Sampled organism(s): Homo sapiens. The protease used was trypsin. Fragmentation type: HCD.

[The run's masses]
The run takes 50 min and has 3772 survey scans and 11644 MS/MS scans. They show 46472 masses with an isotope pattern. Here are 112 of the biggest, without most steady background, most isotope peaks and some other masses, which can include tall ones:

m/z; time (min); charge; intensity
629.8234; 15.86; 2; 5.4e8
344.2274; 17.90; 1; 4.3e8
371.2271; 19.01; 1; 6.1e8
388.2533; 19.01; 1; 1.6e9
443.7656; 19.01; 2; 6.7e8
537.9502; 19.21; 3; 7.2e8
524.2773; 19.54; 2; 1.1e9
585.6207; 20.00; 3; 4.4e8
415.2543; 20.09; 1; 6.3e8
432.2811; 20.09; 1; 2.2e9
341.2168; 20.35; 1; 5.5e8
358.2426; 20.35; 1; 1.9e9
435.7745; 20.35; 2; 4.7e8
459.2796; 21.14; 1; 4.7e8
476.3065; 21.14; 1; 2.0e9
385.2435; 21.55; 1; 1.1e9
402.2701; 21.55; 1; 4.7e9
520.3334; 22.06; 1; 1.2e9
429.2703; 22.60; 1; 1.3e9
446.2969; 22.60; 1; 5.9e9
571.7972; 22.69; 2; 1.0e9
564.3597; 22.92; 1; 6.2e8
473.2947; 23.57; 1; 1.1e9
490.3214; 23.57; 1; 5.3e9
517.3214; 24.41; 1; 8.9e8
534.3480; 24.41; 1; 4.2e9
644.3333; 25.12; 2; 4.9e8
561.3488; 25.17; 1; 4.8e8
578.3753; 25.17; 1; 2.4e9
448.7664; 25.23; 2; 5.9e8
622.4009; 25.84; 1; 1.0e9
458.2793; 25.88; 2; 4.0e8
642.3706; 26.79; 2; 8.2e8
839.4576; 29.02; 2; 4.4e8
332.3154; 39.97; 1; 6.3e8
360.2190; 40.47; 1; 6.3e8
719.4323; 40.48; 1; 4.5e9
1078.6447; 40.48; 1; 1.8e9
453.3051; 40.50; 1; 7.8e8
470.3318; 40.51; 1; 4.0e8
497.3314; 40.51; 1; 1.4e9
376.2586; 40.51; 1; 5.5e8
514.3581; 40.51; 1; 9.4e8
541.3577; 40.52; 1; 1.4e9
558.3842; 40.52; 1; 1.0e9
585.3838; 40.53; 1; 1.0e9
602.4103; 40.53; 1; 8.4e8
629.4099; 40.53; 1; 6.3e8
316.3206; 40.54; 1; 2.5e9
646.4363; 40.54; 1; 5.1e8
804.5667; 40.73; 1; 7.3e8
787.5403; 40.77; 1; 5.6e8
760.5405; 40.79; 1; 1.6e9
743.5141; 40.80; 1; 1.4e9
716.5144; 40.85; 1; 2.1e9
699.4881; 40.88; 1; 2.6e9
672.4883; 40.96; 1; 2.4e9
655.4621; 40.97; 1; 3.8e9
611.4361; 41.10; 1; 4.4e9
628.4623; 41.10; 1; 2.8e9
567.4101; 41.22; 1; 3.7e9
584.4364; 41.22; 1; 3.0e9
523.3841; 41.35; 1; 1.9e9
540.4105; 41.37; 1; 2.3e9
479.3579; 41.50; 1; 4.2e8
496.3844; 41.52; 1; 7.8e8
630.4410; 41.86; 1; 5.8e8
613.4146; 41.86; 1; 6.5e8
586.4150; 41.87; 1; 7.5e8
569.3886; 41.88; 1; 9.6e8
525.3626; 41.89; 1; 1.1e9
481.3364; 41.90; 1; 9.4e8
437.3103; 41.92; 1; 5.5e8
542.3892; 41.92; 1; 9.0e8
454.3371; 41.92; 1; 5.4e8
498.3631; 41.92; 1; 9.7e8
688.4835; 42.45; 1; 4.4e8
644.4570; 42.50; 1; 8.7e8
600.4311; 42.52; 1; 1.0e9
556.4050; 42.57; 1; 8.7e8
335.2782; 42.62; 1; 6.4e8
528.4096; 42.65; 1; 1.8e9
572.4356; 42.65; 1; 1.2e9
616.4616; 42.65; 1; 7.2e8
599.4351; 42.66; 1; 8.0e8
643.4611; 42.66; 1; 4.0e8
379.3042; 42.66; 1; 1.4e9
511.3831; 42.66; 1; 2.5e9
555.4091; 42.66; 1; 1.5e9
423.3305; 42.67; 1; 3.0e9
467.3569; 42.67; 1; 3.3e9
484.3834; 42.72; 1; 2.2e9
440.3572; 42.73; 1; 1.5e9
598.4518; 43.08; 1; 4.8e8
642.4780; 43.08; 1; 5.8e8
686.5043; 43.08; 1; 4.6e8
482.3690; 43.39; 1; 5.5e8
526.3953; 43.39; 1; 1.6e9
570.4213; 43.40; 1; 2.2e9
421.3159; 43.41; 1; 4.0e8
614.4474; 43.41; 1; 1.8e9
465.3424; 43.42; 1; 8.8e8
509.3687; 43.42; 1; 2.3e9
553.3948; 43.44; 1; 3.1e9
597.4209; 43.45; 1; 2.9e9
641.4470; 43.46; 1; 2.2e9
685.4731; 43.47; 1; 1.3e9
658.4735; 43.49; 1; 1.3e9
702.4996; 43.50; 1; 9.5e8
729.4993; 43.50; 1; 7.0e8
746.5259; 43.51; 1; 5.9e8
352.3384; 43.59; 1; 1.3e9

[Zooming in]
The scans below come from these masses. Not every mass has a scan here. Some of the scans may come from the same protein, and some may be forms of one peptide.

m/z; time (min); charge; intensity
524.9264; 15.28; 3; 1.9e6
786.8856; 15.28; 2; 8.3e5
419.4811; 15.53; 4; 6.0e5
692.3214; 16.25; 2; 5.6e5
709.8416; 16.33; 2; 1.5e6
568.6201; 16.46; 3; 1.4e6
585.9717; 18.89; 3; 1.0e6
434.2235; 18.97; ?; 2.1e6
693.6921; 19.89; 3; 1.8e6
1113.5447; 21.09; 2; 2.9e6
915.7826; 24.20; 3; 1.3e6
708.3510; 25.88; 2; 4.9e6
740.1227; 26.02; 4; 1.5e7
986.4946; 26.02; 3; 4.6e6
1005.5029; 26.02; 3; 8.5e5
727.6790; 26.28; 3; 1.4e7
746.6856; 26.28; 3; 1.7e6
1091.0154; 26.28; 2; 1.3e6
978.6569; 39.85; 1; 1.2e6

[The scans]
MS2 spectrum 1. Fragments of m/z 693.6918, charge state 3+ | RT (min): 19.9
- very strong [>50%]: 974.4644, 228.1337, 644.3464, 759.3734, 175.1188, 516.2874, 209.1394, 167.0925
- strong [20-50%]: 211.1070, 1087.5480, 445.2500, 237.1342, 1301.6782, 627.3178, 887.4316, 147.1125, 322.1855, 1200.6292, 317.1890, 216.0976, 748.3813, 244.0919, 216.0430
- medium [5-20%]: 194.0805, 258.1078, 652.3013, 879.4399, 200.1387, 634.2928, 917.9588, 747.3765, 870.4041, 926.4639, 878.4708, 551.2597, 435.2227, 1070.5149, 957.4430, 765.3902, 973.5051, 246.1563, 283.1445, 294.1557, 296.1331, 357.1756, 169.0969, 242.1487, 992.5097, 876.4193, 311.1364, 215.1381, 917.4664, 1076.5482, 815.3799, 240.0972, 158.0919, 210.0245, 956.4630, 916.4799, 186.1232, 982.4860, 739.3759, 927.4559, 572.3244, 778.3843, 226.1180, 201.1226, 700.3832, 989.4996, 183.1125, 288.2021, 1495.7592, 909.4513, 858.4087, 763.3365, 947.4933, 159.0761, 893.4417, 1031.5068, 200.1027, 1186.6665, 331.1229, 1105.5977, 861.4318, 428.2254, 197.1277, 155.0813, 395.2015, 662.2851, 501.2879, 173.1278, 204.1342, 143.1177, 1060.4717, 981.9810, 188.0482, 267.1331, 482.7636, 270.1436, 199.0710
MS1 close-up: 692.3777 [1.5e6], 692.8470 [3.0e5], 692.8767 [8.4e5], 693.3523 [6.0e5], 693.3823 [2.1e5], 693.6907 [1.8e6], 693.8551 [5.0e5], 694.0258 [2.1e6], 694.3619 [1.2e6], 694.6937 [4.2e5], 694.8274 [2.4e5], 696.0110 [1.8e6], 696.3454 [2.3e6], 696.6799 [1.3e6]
Annotated peaks:
ion	m/z
y1+ +R	175.1188
y2+ +A	246.1563
y3+ +A	317.1890
y4+ +Q	445.2500
y5+ +A	516.2874
y6+ +Q	644.3464
y7+ +D	759.3734
y8+ +Q	887.4316
y9+ +S	974.4644
y10+ +L	1087.5480
y11+ +L	1200.6292
y12+ +T	1301.6782
y13+ +H[Carbamidomethyl]	1495.7592
y13++	748.3813
y16++ +EQV	926.4639
b2+ +VQ	228.1337
b3+ +E	357.1756
b6+ +QVH[Carbamidomethyl]	778.3843
b8+ +TL	992.5097
b9+ +L	1105.5977
y1-NH3+	158.0919
y4-NH3+	428.2254
y6-NH3+	627.3178
y8-NH3+	870.4041
y9-NH3+	957.4430
y10-NH3+	1070.5149
y13-H2O++	739.3759
y16-NH3++	917.9588
y17-NH3++	981.9810
b2-NH3+	211.1070
a2+	200.1387
internal-LS-CO	173.1278
internal-LS-H2O	183.1125
internal-TL-H2O	197.1277
internal-QA	200.1027
internal-LS	201.1226
internal-TL	215.1381
internal-SQ	216.0976
internal-QE-H2O	240.0972
internal-QD	244.0919
internal-QE	258.1078
internal-VH[Carbamidomethyl]	294.1557
internal-H[Carbamidomethyl]T	296.1331
internal-SQD	331.1229
internal-VH[Carbamidomethyl]T	395.2015
internal-EQVH[Carbamidomethyl]	551.2597
y17-NH3++ M+1	982.4860
Ranked matches:
#1 VQEQVH[Carbamidomethyl]TLLSQDQAQAAR (fairly confident)
From: Cytoskeleton-associated protein 4 (CKAP4, Q07065)

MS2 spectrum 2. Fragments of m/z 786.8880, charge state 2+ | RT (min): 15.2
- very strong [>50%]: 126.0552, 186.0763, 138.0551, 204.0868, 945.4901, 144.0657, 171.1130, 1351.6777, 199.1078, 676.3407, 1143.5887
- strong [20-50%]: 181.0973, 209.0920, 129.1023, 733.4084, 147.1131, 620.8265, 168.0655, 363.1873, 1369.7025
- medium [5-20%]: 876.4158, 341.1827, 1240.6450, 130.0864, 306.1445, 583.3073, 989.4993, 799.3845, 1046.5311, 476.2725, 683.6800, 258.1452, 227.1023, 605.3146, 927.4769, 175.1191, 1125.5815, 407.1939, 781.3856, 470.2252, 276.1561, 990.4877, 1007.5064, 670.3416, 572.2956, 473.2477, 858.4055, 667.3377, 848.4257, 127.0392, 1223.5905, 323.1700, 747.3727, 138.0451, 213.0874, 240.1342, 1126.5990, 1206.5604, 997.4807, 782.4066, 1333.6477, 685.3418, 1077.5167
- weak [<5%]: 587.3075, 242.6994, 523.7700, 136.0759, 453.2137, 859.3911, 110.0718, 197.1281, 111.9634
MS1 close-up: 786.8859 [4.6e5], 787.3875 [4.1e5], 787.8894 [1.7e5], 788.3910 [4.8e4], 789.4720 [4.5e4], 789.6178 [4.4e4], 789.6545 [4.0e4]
Annotated peaks:
ion	m/z
y1+ +K	147.1131
y2+ +E	276.1561
y3+ +S	363.1873
y4+ +I	476.2725
y5+ +E	605.3146
y6+ +K	733.4084
y7+ +D	848.4257
y8+ +P	945.4901
y8++	473.2477
y9+ +T	1046.5311
y9++	523.7700
y10+ +P	1143.5887
y10++	572.2956
y11+ +P	1240.6450
y11++	620.8265
b2+ +EP	227.1023
b9+	1007.5064
b11+ +SE	1223.5905
y1-H2O+	129.1023
y1-NH3+	130.0864
y2-H2O+	258.1452
y5-H2O+	587.3075
y8-H2O+	927.4769
y10-H2O+	1125.5815
b2-H2O+	209.0920
b3-H2O+	306.1445
b4-H2O+	407.1939
b7-H2O+	747.3727
b8-H2O+	876.4158
b9-H2O+	989.4993
b9-NH3+	990.4877
b10-NH3+	1077.5167
b11-NH3+	1206.5604
a2+	199.1078
HexNAc fragment	138.0551
HexNAc fragment	144.0657
HexNAc-2H2O	168.0655
HexNAc-H2O	186.0763
HexNAc	204.0868
Y0++	685.3418
internal-PD	213.0874
internal-PDK	341.1827
internal-PDKE	470.2252
internal-PDKEI	583.3073
internal-PDKEIS	670.3416
Ranked matches:
#1 EPPTPDKEISEK plus O-linked sugar of composition HexNAc1 (+203.079 Da), site not determined (fairly confident)
From: Protein ERGIC-53 (LMAN1, P49257)

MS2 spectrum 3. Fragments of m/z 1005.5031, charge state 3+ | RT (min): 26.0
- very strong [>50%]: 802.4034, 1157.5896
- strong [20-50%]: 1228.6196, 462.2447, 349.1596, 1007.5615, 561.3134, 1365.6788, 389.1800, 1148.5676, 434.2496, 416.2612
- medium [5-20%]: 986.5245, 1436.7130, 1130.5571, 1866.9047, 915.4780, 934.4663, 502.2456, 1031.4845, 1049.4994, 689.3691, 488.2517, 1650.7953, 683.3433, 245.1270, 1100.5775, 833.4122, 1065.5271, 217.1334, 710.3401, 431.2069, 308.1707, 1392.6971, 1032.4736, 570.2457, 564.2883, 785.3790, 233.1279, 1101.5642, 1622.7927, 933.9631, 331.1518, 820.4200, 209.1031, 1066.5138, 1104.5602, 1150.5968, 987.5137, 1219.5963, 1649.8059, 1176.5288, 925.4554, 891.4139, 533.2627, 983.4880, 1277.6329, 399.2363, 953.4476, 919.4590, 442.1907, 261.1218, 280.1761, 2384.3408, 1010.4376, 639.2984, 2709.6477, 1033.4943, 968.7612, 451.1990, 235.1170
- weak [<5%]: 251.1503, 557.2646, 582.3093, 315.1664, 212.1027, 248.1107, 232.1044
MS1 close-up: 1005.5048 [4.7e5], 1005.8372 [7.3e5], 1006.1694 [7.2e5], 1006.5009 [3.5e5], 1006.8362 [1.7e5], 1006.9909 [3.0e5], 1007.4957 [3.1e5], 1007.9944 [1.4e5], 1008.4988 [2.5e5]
Annotated peaks:
ion	m/z
y3+ +QIR	416.2612
y7+	802.4034
y8+ +I	915.4780
y9+ +A	986.5245
y10+ +N	1100.5775
y11+ +G	1157.5896
y12+ +A	1228.6196
y13+ +H	1365.6788
y13++	683.3433
y14+ +A	1436.7130
y15+ +W	1622.7927
y17+ +PF	1866.9047
y17++	933.9631
y18++ +V	983.4880
b2+ +[Carbamidomethyl]-GP	212.1027
b3+ +H	349.1596
b4+ +L	462.2447
b5+ +V	561.3134
b6+ +Q	689.3691
b10+	1049.4994
b11+ +V	1148.5676
b13+ +PF	1392.6971
b15+ +WA	1649.8059
y3-NH3+	399.2363
y7-NH3+	785.3790
y14-NH3++	710.3401
y17-NH3++	925.4554
b3-H2O+	331.1518
b10-H2O+	1031.4845
b10-NH3+	1032.4736
b11-H2O+	1130.5571
a4+	434.2496
internal-AH	209.1031
internal-PF-CO	217.1334
internal-PH	235.1170
internal-PF	245.1270
internal-HL	251.1503
internal-VQS	315.1664
internal-PFW	431.2069
internal-PFWA	502.2456
internal-PFWAH	639.2984
y17++ M+1	934.4663
b15+ M+1	1650.7953
Ranked matches:
#1 [Carbamidomethyl]-GPHLVQSDGTVPFWAHAGNAIPSSDQIR (leaning)
#2 GPH[Carbamidomethyl]LVQSDGTVPFWAHAGNAIPSSDQIR (doubtful)
Too few site-determining ions to place the modification firmly.
From: Protein ERGIC-53 (LMAN1, P49257), if the peptide is right

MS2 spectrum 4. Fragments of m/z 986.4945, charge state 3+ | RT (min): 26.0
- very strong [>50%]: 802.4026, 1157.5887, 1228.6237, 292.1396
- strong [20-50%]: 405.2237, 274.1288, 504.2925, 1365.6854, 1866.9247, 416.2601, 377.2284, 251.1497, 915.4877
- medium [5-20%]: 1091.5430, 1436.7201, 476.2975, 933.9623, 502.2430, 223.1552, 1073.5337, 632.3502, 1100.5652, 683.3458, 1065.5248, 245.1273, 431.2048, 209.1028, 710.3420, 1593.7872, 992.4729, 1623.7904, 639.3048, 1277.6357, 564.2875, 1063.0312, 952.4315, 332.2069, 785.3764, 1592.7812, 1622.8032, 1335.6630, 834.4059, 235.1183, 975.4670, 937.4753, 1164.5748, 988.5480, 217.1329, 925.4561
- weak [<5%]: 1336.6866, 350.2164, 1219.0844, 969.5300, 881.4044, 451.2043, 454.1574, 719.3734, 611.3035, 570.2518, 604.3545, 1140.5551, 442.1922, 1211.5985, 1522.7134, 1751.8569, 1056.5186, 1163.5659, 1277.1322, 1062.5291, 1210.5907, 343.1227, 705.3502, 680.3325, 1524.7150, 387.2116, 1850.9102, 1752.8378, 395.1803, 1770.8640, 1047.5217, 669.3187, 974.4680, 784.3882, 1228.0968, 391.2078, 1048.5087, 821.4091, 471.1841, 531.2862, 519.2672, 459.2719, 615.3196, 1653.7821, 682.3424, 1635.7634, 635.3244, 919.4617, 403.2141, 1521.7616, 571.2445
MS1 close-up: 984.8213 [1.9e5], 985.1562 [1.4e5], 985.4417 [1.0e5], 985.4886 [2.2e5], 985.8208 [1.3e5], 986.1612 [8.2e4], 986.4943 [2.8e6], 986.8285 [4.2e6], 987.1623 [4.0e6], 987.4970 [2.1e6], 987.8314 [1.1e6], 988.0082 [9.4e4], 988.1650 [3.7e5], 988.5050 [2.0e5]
Annotated peaks:
ion	m/z
y3+ +QIR	416.2601
y4+ +D	531.2862
y6+ +SS	705.3502
y7+ +P	802.4026
y8+ +I	915.4877
y10+ +NA	1100.5652
y11+ +G	1157.5887
y12+ +A	1228.6237
y13+ +H	1365.6854
y13++	683.3458
y14+ +A	1436.7201
y15+ +W	1622.8032
y17+ +PF	1866.9247
y17++	933.9623
y20++ +GTV	1062.5291
y22++ +SD	1163.5659
y24++ +VQ	1277.1322
b3+ +GPH	292.1396
b4+ +L	405.2237
b5+ +V	504.2925
b6+ +Q	632.3502
b8+ +SD	834.4059
b10+ +GT	992.4729
b11+ +V	1091.5430
b13+ +PF	1335.6630
b15+ +WA	1592.7812
y7-H2O+	784.3882
y7-NH3+	785.3764
y11-NH3+	1140.5551
y12-NH3+	1211.5985
y16-H2O+	1751.8569
y16-NH3+	1752.8378
y17-NH3++	925.4561
y23-NH3++	1219.0844
b3-H2O+	274.1288
b4-H2O+	387.2116
b6-NH3+	615.3196
b10-H2O+	974.4680
b11-H2O+	1073.5337
a4+	377.2284
a5+	476.2975
a6+	604.3545
internal-AH	209.1028
internal-PF-CO	217.1329
internal-HL-CO	223.1552
internal-PH	235.1183
internal-PF	245.1273
internal-HL	251.1497
internal-HLV	350.2164
internal-WAH	395.1803
internal-PFW	431.2048
internal-PFWA	502.2430
internal-PFWAH	639.3048
internal-PFWAHA	710.3420
y20++ M+1	1063.0312
y24++ M+1	1277.6357
b15+ M+1	1593.7872
Ranked matches:
#1 GPHLVQSDGTVPFWAHAGNAIPSSDQIR (confident)
From: Protein ERGIC-53 (LMAN1, P49257)

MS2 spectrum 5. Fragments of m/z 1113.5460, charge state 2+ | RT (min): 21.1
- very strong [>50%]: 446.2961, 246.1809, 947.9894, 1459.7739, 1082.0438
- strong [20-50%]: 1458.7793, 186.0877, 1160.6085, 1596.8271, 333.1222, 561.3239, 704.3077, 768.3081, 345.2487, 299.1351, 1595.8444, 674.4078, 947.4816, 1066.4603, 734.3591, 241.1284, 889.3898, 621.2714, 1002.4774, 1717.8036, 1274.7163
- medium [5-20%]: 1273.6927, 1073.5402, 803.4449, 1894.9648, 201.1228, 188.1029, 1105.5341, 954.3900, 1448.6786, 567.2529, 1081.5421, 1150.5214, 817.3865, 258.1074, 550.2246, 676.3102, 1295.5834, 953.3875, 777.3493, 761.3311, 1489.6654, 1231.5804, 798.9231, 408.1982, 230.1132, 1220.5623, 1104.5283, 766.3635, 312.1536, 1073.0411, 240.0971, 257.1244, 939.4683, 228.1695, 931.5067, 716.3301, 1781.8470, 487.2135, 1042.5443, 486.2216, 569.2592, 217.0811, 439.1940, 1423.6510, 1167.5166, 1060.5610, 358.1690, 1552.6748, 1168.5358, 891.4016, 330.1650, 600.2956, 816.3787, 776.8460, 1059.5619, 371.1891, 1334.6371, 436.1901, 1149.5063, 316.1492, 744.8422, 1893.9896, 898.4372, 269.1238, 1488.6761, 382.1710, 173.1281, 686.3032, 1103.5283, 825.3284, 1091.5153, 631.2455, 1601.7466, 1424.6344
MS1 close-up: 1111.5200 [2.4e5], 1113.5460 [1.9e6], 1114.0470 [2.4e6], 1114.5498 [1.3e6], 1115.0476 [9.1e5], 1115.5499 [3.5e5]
Annotated peaks:
ion	m/z
y2+ +VK	246.1809
y3+ +V	345.2487
y4+ +T	446.2961
y5+ +D	561.3239
y6+ +L	674.4078
y7+ +E	803.4449
y8+ +Q	931.5067
y9+ +Q	1059.5619
y10+ +T	1160.6085
y11+ +I	1273.6927
y13+ +GQ	1458.7793
y14+ +H	1595.8444
y17+ +P[Oxidation]GQ	1893.9896
y17++	947.4816
b3+ +GAG	186.0877
b4+ +M[Oxidation]	333.1222
b7+ +P[Oxidation]GQ	631.2455
b8+ +H	768.3081
b9+ +G	825.3284
b10+ +Q	953.3875
b11+ +I	1066.4603
b12+ +T	1167.5166
b13+ +Q	1295.5834
b14+ +Q	1423.6510
b15+ +E	1552.6748
b15++	776.8460
y2-H2O+	228.1695
y9-NH3+	1042.5443
b4-CH4SO+	269.1238
b5-CH4SO+	382.1710
b6-CH4SO+	439.1940
b7-CH4SO+	567.2529
b8-CH4SO+	704.3077
b9-CH4SO+	761.3311
b10-CH4SO+	889.3898
b11-CH4SO+	1002.4774
b12-H2O+	1149.5063
b13-CH4SO+	1231.5804
b15-CH4SO+	1488.6761
p-CH4SO++	1081.5421
p-H2O++	1104.5283
internal-P[Oxidation]GQ	299.1351
internal-LDT-H2O	312.1536
internal-DTV	316.1492
internal-LDT	330.1650
internal-TQQ	358.1690
internal-QEL	371.1891
internal-P[Oxidation]GQH	436.1901
internal-QELD	486.2216
internal-TQQE	487.2135
internal-P[Oxidation]GQHGQ	621.2714
b15++ M+1	777.3493
y17++ M+1	947.9894
b10+ M+1	954.3900
y9+ M+1	1060.5610
y13+ M+1	1459.7739
Ranked matches:
#1 GAGM[Oxidation]P[Oxidation]GQHGQITQQELDTVVK (leaning)
From: Protein ERGIC-53 (LMAN1, P49257), if the peptide is right

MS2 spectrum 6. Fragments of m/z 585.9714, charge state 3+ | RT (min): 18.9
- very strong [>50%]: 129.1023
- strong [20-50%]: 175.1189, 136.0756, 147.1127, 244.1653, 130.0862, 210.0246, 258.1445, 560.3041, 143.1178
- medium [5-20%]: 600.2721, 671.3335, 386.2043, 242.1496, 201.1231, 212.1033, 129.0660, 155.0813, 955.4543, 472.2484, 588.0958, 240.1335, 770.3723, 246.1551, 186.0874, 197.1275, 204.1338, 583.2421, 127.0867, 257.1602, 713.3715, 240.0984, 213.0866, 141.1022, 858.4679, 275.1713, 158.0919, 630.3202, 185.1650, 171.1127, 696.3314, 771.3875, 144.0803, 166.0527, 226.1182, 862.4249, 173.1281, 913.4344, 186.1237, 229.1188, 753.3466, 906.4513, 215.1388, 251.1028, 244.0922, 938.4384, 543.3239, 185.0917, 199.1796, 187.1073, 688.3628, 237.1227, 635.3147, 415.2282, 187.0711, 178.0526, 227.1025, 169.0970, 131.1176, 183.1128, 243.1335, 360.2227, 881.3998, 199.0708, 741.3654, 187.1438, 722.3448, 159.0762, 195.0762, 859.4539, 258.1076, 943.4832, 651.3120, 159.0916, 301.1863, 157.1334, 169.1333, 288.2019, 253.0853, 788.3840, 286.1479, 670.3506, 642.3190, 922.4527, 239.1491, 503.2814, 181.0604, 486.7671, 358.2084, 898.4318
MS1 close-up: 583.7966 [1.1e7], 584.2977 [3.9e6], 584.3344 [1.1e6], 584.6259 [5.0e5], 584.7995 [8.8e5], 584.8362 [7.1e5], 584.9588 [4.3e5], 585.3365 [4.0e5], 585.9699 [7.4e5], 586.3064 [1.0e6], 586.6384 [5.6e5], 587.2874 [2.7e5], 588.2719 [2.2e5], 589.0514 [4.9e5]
Annotated peaks:
ion	m/z
y1+ +K	147.1127
y2+ +Q	275.1713
y4+ +VE	503.2814
y5+ +G	560.3041
y6+ +Q	688.3628
y8+ +GL	858.4679
b1+ +[Carbamidomethyl]-Q	186.0874
b4+ +REE	600.2721
b6+ +LG	770.3723
b7+ +Q	898.4318
b8+ +G	955.4543
b13++	741.3654
y1-H2O+	129.1023
y1-NH3+	130.0862
y2-H2O+	257.1602
y2-NH3+	258.1445
y3-H2O+	386.2043
y6-H2O+	670.3506
y6-NH3+	671.3335
b4-NH3+	583.2421
b5-NH3+	696.3314
b6-NH3+	753.3466
b8-NH3+	938.4384
a1+	158.0919
Ranked matches:
#1 [Carbamidomethyl]-QREELGQGLQGVEQK (tentative)
#2 QRE[Carbamidomethyl]ELGQGLQGVEQK (doubtful)
#3 QREE[Carbamidomethyl]LGQGLQGVEQK (doubtful)
Too few site-determining ions to place the modification firmly.
From: Cytoskeleton-associated protein 4 (CKAP4, Q07065)

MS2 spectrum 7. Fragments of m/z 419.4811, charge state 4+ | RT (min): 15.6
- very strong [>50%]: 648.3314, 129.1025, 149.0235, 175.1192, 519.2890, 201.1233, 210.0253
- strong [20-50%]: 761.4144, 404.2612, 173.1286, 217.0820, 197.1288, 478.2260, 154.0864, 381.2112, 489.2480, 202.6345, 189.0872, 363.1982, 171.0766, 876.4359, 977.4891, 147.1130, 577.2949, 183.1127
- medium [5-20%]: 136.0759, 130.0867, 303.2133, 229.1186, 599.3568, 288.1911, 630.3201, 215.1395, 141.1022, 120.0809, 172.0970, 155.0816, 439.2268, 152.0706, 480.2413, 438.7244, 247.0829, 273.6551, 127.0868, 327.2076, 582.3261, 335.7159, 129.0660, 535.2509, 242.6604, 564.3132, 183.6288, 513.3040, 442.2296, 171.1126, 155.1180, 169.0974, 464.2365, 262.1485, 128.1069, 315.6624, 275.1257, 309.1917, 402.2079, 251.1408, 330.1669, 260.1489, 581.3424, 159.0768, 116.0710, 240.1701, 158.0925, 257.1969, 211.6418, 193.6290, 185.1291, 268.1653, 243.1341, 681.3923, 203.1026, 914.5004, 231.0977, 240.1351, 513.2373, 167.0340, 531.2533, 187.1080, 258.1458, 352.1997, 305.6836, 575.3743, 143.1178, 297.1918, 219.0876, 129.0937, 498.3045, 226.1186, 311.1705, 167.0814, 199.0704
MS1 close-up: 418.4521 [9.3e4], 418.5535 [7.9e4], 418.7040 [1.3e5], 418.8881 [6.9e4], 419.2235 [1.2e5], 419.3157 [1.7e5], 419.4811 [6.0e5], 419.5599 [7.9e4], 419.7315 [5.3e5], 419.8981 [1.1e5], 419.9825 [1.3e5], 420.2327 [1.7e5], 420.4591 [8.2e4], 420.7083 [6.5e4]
Annotated peaks:
ion	m/z
y1+ +R	175.1192
y5+	648.3314
y6+ +I	761.4144
y6++	381.2112
y7+ +D	876.4359
y7++	438.7244
b8+	914.5004
y1-NH3+	158.0925
y5-H2O+	630.3201
y5-H2O++	315.6624
y7++ M+1	439.2268
Ranked matches:
#1 LKKNTVDDISE[Carbamidomethyl]SLR (doubtful)
From: Polycystin-2 (PKD2, Q13563), if the peptide is right

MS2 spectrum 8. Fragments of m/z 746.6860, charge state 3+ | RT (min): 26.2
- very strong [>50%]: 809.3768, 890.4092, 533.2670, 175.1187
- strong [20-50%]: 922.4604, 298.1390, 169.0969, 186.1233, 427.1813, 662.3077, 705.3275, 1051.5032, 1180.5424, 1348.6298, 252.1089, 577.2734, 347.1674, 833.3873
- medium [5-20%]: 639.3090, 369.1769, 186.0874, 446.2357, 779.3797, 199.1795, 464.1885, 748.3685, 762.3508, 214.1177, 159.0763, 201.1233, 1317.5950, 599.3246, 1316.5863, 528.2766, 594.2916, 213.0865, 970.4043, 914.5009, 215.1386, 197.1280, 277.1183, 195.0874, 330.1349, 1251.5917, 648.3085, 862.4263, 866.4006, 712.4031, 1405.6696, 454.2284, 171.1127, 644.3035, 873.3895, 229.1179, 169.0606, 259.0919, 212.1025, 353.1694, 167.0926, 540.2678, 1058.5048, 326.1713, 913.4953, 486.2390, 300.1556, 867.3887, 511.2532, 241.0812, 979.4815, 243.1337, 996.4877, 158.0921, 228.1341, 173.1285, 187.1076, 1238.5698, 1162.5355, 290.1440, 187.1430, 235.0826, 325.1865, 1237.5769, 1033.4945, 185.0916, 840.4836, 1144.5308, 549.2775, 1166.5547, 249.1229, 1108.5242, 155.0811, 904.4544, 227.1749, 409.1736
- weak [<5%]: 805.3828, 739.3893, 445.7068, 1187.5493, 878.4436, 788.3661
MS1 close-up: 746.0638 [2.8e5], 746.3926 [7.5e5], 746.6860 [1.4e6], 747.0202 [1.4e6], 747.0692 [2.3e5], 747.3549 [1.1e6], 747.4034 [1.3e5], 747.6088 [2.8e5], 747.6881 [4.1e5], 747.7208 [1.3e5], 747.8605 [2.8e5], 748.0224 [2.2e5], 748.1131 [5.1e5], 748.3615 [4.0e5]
Annotated peaks:
ion	m/z
y1+ +R	175.1187
y2+ +D	290.1440
y3+ +G	347.1674
y4+ +V	446.2357
y5+ +S	533.2670
y6+ +E	662.3077
y7+ +F	809.3768
y8+ +I	922.4604
y9+ +E	1051.5032
y10+ +E	1180.5424
y11+ +A	1251.5917
y12+ +P	1348.6298
b2+ +GH[Carbamidomethyl]	252.1089
b4+ +PD	464.1885
b5+ +L	577.2734
b6+ +Q	705.3275
b6++	353.1694
b7+ +G	762.3508
b8+ +Q	890.4092
b8++	445.7068
b10+ +PA	1058.5048
b11+ +E	1187.5493
b12+ +E	1316.5863
y1-NH3+	158.0921
y6-H2O+	644.3035
y8-H2O+	904.4544
y9-H2O+	1033.4945
y10-H2O+	1162.5355
b8-NH3+	873.3895
a5+	549.2775
internal-PA	169.0969
internal-PD-CO	185.0916
internal-QG	186.0874
internal-SV	187.1076
internal-DL-CO	201.1233
internal-PD	213.0865
internal-EI-CO	215.1386
internal-DL	229.1179
internal-EE-H2O	241.0812
internal-EI	243.1337
internal-FE-CO	249.1229
internal-EE	259.0919
internal-FE	277.1183
internal-PAE	298.1390
internal-PDL	326.1713
internal-PAEE	427.1813
internal-PDLQ	454.2284
internal-PDLQG	511.2532
internal-PAEEI	540.2678
internal-PDLQGQ	639.3090
b12+ M+1	1317.5950
Ranked matches:
#1 GH[Carbamidomethyl]PDLQGQPAEEIFESVGDR (tentative)
#2 [Carbamidomethyl]-GHPDLQGQPAEEIFESVGDR (doubtful)
Too few site-determining ions to place the modification firmly.
From: Protein ERGIC-53 (LMAN1, P49257), if the peptide is right

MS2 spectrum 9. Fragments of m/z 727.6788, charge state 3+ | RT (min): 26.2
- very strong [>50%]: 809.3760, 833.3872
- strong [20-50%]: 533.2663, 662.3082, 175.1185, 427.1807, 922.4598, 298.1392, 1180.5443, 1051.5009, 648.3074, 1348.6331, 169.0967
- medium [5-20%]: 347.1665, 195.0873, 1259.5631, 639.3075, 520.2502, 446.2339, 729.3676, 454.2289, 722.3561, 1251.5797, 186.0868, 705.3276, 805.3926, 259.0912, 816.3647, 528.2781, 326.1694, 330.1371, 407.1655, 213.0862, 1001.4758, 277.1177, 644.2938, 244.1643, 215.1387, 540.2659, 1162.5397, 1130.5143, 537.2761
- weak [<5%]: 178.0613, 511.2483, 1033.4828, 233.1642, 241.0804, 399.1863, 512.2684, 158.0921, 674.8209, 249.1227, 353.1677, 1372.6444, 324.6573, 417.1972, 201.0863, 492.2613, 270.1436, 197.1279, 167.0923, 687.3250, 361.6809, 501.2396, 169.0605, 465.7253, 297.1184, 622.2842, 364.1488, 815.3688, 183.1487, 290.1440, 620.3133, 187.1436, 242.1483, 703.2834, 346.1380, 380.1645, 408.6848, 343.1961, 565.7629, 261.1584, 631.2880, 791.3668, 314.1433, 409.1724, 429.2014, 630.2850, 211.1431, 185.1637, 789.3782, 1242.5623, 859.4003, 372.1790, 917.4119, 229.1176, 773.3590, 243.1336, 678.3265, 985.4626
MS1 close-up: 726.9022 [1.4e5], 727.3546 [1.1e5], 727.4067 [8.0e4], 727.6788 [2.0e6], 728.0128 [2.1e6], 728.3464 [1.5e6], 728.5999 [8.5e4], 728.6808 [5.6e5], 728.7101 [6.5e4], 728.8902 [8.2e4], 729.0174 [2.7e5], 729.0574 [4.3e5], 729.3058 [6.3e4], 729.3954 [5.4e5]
Annotated peaks:
ion	m/z
y1+ +R	175.1185
y2+ +D	290.1440
y3+ +G	347.1665
y4+ +V	446.2339
y5+ +S	533.2663
y6+ +E	662.3082
y7+ +F	809.3760
y8+ +I	922.4598
y9+ +E	1051.5009
y10+ +E	1180.5443
y11+ +A	1251.5797
y12+ +P	1348.6331
y12++	674.8209
b2+ +GH	195.0873
b4+ +PD	407.1655
b5+ +L	520.2502
b6+ +Q	648.3074
b6++	324.6573
b7+ +G	705.3276
b7++	353.1677
b8+ +Q	833.3872
b8++	417.1972
b9++ +P	465.7253
b10+ +A	1001.4758
b10++	501.2396
b11+ +E	1130.5143
b11++	565.7629
b12+ +E	1259.5631
b12++	630.2850
b13+ +I	1372.6444
y1-NH3+	158.0921
y3-NH3+	330.1371
y6-H2O+	644.2938
y7-H2O+	791.3668
y9-H2O+	1033.4828
y10-H2O+	1162.5397
y18-NH3++	985.4626
b7-H2O+	687.3250
b8-H2O+	815.3688
b8-NH3+	816.3647
b8-NH3++	408.6848
a2+	167.0923
a6+	620.3133
a8+	805.3926
internal-PA	169.0967
internal-QG	186.0868
internal-AE	201.0863
internal-PD	213.0862
internal-EI-CO	215.1387
internal-DL	229.1176
internal-IF-CO	233.1642
internal-EE-H2O	241.0804
internal-LQ	242.1483
internal-EI	243.1336
internal-FE-CO	249.1227
internal-EE	259.0912
internal-IF	261.1584
internal-FE	277.1177
internal-PAE	298.1392
internal-QGQ	314.1433
internal-PDL	326.1694
internal-FES-H2O	346.1380
internal-FES	364.1488
internal-PAEE	427.1807
internal-PDLQ	454.2289
internal-PDLQG	511.2483
internal-PAEEI	540.2659
internal-PDLQGQ	639.3075
Ranked matches:
#1 GHPDLQGQPAEEIFESVGDR (confident)
From: Protein ERGIC-53 (LMAN1, P49257)

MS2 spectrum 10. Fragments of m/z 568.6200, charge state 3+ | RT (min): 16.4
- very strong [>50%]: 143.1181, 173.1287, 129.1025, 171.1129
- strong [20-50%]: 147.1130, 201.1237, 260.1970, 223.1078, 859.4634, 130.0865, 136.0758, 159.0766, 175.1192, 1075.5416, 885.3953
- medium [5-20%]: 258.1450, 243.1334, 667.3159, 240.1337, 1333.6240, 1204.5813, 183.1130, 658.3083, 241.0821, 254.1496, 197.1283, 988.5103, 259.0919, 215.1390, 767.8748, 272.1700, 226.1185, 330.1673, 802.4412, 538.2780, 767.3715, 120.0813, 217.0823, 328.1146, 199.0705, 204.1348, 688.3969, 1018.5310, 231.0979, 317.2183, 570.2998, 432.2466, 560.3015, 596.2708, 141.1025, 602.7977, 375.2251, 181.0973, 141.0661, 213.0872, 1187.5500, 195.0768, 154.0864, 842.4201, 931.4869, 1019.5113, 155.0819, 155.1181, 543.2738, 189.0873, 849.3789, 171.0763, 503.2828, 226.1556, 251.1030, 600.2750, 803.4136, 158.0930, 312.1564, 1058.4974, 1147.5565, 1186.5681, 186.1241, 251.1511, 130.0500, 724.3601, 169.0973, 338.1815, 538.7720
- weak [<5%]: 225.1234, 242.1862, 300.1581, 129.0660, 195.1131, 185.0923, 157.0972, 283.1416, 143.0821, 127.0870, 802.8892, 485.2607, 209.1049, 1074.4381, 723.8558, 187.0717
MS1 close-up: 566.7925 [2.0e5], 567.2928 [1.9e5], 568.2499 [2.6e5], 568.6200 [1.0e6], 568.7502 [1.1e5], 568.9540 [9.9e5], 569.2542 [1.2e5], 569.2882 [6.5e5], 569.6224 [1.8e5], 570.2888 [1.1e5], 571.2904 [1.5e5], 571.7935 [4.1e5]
Annotated peaks:
ion	m/z
y1+ +K	147.1130
y2+ +L	260.1970
y3+ +D[Carbamidomethyl]	432.2466
y4+ +Q	560.3015
y5+ +K	688.3969
y6+ +N	802.4412
y7+ +G	859.4634
y8+ +E	988.5103
y9+ +S	1075.5416
y9++	538.2780
y10+ +E	1204.5813
y10++	602.7977
y11+ +E	1333.6240
y11++	667.3159
y12++ +L	723.8558
y13++ +S	767.3715
y14++ +A	802.8892
b2+ +VA	171.1129
b3+ +S	258.1450
y1-H2O+	129.1025
y1-NH3+	130.0865
y2-H2O+	242.1862
y4-NH3+	543.2738
y9-NH3+	1058.4974
y10-H2O+	1186.5681
y10-NH3+	1187.5500
y11-H2O++	658.3083
b3-H2O+	240.1337
a2+	143.1181
internal-SLE-H2O	312.1564
internal-SLE	330.1673
y12++ M+1	724.3601
y13++ M+1	767.8748
Ranked matches:
#1 VASLEESEGNKQD[Carbamidomethyl]LK (tentative)
#2 VASLEESEGNK[Carbamidomethyl]QDLK (doubtful)
Too few site-determining ions to place the modification firmly.
From: Cytoskeleton-associated protein 4 (CKAP4, Q07065), if the peptide is right

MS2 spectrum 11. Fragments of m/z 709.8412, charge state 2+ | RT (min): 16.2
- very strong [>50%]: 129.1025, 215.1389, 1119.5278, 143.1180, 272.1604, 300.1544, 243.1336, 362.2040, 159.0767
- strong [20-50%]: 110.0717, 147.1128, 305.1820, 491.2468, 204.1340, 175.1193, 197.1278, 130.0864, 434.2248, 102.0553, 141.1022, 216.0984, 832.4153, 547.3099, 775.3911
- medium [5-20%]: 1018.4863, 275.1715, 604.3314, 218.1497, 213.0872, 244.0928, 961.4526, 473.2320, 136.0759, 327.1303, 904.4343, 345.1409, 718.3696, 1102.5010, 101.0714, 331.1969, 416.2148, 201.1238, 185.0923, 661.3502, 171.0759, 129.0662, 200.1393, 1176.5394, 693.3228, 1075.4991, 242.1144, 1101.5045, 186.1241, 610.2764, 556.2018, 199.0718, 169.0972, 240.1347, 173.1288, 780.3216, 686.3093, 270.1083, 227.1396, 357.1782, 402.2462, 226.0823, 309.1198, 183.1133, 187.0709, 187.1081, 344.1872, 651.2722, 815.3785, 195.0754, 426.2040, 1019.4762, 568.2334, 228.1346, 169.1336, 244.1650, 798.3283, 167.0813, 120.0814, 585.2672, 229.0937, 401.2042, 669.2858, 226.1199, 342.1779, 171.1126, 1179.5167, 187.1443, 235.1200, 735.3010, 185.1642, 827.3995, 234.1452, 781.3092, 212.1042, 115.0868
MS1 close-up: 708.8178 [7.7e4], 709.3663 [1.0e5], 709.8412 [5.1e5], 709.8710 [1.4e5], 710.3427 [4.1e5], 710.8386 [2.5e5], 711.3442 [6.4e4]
Annotated peaks:
ion	m/z
y1+ +K	147.1128
y2+ +A	218.1497
y3+ +S	305.1820
y4+ +E	434.2248
y5+ +L	547.3099
y6+ +N	661.3502
y7+ +N	775.3911
y8+ +E	904.4343
y9+ +N	1018.4863
y10+ +T	1119.5278
b1+ +[Carbamidomethyl]-I	171.1126
b2+ +E	300.1544
b3+ +T	401.2042
y1-H2O+	129.1025
y1-NH3+	130.0864
y2-H2O+	200.1393
y2-NH3+	201.1238
y4-H2O+	416.2148
y10-H2O+	1101.5045
y10-NH3+	1102.5010
a1+	143.1180
a2+	272.1604
internal-ETN-H2O	327.1303
internal-NNL	342.1779
internal-ETN	345.1409
internal-NLE	357.1782
imm(E)	102.0553
Ranked matches:
#1 [Carbamidomethyl]-IETNENNLESAK (tentative)
#2 IE[Carbamidomethyl]TNENNLESAK (doubtful)
Too few site-determining ions to place the modification firmly.
From: Cytoskeleton-associated protein 4 (CKAP4, Q07065), if the peptide is right

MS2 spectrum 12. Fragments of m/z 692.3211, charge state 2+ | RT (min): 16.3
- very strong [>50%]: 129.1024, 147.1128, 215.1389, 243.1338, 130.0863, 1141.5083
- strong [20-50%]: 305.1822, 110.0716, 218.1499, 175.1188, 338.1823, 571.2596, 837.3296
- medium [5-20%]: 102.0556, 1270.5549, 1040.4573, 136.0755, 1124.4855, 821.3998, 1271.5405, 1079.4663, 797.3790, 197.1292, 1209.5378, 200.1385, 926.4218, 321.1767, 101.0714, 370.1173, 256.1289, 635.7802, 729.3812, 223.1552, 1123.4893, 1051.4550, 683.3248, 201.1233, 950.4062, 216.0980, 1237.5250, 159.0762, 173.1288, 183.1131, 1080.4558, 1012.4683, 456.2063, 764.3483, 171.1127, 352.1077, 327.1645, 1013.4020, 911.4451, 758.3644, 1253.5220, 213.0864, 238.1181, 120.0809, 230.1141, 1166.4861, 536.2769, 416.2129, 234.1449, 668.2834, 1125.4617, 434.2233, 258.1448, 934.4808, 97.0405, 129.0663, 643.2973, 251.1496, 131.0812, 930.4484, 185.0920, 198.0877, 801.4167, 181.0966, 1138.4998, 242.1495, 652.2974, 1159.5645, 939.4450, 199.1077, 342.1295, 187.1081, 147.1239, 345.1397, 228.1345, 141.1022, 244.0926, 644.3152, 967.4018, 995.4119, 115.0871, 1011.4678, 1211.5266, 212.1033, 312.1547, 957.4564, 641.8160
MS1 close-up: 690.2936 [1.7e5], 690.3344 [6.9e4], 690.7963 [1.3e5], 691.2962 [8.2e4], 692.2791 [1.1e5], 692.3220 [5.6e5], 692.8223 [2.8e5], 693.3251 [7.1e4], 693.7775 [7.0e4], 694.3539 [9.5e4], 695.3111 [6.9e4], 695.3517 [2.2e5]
Annotated peaks:
ion	m/z
y1+ +K	147.1128
y2+ +A	218.1499
y3+ +S	305.1822
y4+ +E	434.2233
y8+	926.4218
y9+ +N	1040.4573
y10+ +T	1141.5083
y10++	571.2596
y11+ +E	1270.5549
y11++	635.7802
b2+ +IE	243.1338
b7+	837.3296
b8+ +L	950.4062
b9+ +E	1079.4663
b10+ +S	1166.4861
b11+ +A	1237.5250
y1-H2O+	129.1024
y1-NH3+	130.0863
y2-H2O+	200.1385
y2-NH3+	201.1233
y4-H2O+	416.2129
y6-NH3+	644.3152
y7-NH3+	758.3644
y10-H2O+	1123.4893
y10-NH3+	1124.4855
y11-NH3+	1253.5220
a2+	215.1389
a10+	1138.4998
a11+	1209.5378
p-H2O++	683.3248
internal-SA-CO	131.0812
internal-SA	159.0762
internal-TN-H2O	198.0877
internal-TN	216.0980
internal-NL	228.1345
internal-ETN	345.1397
imm(E)	102.0556
Ranked matches:
#1 IETNENNLESAK with a sodium ion in place of a proton (+21.982 Da); the site is not settled (fairly confident)
From: Cytoskeleton-associated protein 4 (CKAP4, Q07065)

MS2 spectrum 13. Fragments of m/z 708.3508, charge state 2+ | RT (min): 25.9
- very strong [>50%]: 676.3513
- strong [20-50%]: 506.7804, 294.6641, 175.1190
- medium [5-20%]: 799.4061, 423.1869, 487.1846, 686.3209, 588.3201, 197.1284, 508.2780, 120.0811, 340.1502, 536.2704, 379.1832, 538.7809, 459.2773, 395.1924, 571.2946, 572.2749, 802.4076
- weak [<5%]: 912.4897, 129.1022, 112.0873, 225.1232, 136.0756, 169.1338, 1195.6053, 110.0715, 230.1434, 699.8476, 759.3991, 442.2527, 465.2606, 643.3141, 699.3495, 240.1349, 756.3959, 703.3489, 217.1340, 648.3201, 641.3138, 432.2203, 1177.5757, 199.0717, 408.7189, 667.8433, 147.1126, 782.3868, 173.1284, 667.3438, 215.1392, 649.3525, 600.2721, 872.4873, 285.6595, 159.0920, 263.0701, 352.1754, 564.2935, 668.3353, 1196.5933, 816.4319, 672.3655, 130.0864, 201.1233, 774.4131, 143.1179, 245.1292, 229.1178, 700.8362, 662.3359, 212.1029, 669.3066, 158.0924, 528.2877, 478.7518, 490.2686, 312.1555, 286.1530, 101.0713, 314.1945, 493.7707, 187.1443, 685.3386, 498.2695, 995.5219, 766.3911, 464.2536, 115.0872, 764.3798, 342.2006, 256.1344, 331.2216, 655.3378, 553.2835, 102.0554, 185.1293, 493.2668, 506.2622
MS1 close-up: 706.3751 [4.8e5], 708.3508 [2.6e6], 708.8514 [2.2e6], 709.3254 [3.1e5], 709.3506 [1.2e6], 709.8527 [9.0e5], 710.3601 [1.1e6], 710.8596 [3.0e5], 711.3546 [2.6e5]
Annotated peaks:
ion	m/z
y1+ +R	175.1190
y2+ +R	331.2216
y3+ +Q	459.2773
y4+ +E	588.3201
y5+ +D	703.3489
y5++	352.1754
y6+ +L	816.4319
y6++	408.7189
y7++ +I	465.2606
y8++ +M[Oxidation]	538.7809
b2+ +[Gln->pyro-Glu]-QL	225.1232
b3+ +D	340.1502
b4+ +M[Oxidation]	487.1846
b5+ +I	600.2721
y1-NH3+	158.0924
y2-NH3+	314.1945
y3-NH3+	442.2527
y4-NH3+	571.2946
y5-H2O+	685.3386
y5-NH3+	686.3209
y6-NH3+	799.4061
y7-NH3+	912.4897
y8-CH4SO++	506.7804
b4-CH4SO+	423.1869
b5-CH4SO+	536.2704
b6-CH4SO+	649.3525
b7-CH4SO+	764.3798
a2+	197.1284
a3+	312.1555
a5+	572.2749
p-CH4SO++	676.3513
p-H2O++	699.3495
internal-ILD	342.2006
imm(Q)	101.0713
imm(E)	102.0554
imm(R-NH3)	112.0873
p-H2O++ M+1	699.8476
Ranked matches:
#1 [Gln->pyro-Glu]-QLDM[Oxidation]ILDEQRR (confident)
From: Protein ERGIC-53 (LMAN1, P49257)

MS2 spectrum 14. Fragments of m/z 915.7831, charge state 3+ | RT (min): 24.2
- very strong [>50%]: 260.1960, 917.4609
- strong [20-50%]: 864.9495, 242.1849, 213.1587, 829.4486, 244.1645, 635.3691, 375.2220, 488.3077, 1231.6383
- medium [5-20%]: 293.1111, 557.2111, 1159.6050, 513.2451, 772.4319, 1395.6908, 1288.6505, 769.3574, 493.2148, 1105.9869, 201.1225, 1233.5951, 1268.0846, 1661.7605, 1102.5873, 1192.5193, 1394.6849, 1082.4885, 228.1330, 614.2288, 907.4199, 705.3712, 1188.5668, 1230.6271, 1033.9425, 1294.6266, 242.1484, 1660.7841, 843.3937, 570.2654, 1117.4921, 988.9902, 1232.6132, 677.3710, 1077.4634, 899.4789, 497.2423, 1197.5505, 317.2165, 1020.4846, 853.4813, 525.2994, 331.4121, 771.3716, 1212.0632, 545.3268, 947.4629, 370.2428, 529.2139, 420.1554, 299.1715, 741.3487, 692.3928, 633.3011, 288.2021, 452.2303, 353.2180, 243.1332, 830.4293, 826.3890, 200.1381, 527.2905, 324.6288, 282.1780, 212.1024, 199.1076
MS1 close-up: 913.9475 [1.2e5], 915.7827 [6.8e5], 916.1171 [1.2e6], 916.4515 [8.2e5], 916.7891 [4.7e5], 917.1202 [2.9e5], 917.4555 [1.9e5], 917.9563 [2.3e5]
Annotated peaks:
ion	m/z
y2+ +IK	260.1960
y3+ +D	375.2220
y4+ +I	488.3077
y5+ +F	635.3691
y6+ +H[Carbamidomethyl]	829.4486
y9+ +TTQ	1159.6050
y10+ +E	1288.6505
y18++	988.9902
b2+ +LV	213.1587
b7+	769.3574
b14+	1294.6266
y2-H2O+	242.1849
b3-H2O+	282.1780
internal-SGM[Oxidation]Q	420.1554
internal-H[Carbamidomethyl]FID	570.2654
Ranked matches:
#1 LVSGM[Oxidation]QHPGSAGGVYETTQH[Carbamidomethyl]FIDIK (doubtful)
#2 LVSGM[Oxidation]QHPGSAGGVYE[Carbamidomethyl]TTQHFIDIK (doubtful)
Too few site-determining ions to place the modification firmly.
From: Protein ERGIC-53 (LMAN1, P49257), if the peptide is right

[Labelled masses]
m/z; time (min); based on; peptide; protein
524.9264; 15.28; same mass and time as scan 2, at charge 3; EPPTPDKEISEK, carrying O-linked sugar of composition HexNAc1 (+203.079 Da) at an undetermined site; LMAN1
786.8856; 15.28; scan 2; EPPTPDKEISEK and O-linked sugar of composition HexNAc1 (+203.079 Da), position not fixed by the fragments; LMAN1
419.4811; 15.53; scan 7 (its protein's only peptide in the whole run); LKKNTVDDISE[Carbamidomethyl]SLR (only a guess); PKD2, if the peptide is right (rests on one peptide)
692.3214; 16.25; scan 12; IETNENNLESAK plus a sodium ion in place of a proton (+21.982 Da), site not determined; CKAP4
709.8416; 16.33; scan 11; [Carbamidomethyl]-IETNENNLESAK (uncertain); CKAP4, if the peptide is right
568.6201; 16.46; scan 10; VASLEESEGNKQD[Carbamidomethyl]LK (uncertain); CKAP4, if the peptide is right
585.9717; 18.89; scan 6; [Carbamidomethyl]-QREELGQGLQGVEQK (site uncertain); CKAP4
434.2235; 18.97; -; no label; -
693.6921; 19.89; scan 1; VQEQVH[Carbamidomethyl]TLLSQDQAQAAR; CKAP4
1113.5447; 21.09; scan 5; GAGM[Oxidation]P[Oxidation]GQHGQITQQELDTVVK (uncertain); LMAN1, if the peptide is right
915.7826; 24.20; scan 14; LVSGM[Oxidation]QHPGSAGGVYETTQH[Carbamidomethyl]FIDIK (only a guess); LMAN1, if the peptide is right
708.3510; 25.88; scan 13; [Gln->pyro-Glu]-QLDM[Oxidation]ILDEQRR; LMAN1
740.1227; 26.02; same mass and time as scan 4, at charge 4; GPHLVQSDGTVPFWAHAGNAIPSSDQIR; LMAN1
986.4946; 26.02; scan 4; GPHLVQSDGTVPFWAHAGNAIPSSDQIR; LMAN1
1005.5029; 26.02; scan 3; [Carbamidomethyl]-GPHLVQSDGTVPFWAHAGNAIPSSDQIR (uncertain); LMAN1, if the peptide is right
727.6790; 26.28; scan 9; GHPDLQGQPAEEIFESVGDR; LMAN1
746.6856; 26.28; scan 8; GH[Carbamidomethyl]PDLQGQPAEEIFESVGDR (uncertain); LMAN1, if the peptide is right
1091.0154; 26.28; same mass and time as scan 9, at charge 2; GHPDLQGQPAEEIFESVGDR; LMAN1
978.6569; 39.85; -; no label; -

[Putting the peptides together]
- Scans 1, 6 and 12: 3 peptides of Cytoskeleton-associated protein 4 (CKAP4, Q07065). These scans cover residues 147-161, 506-523 and 567-578 of its 602 residues. Scans 10 and 11 may belong here too.
- Scans 2, 4, 9 and 13: 4 peptides of Protein ERGIC-53 (LMAN1, P49257). These scans cover residues 54-81, 273-284, 310-329 and 351-361 of its 510 residues. Scans 3, 5, 8 and 14 may belong here too.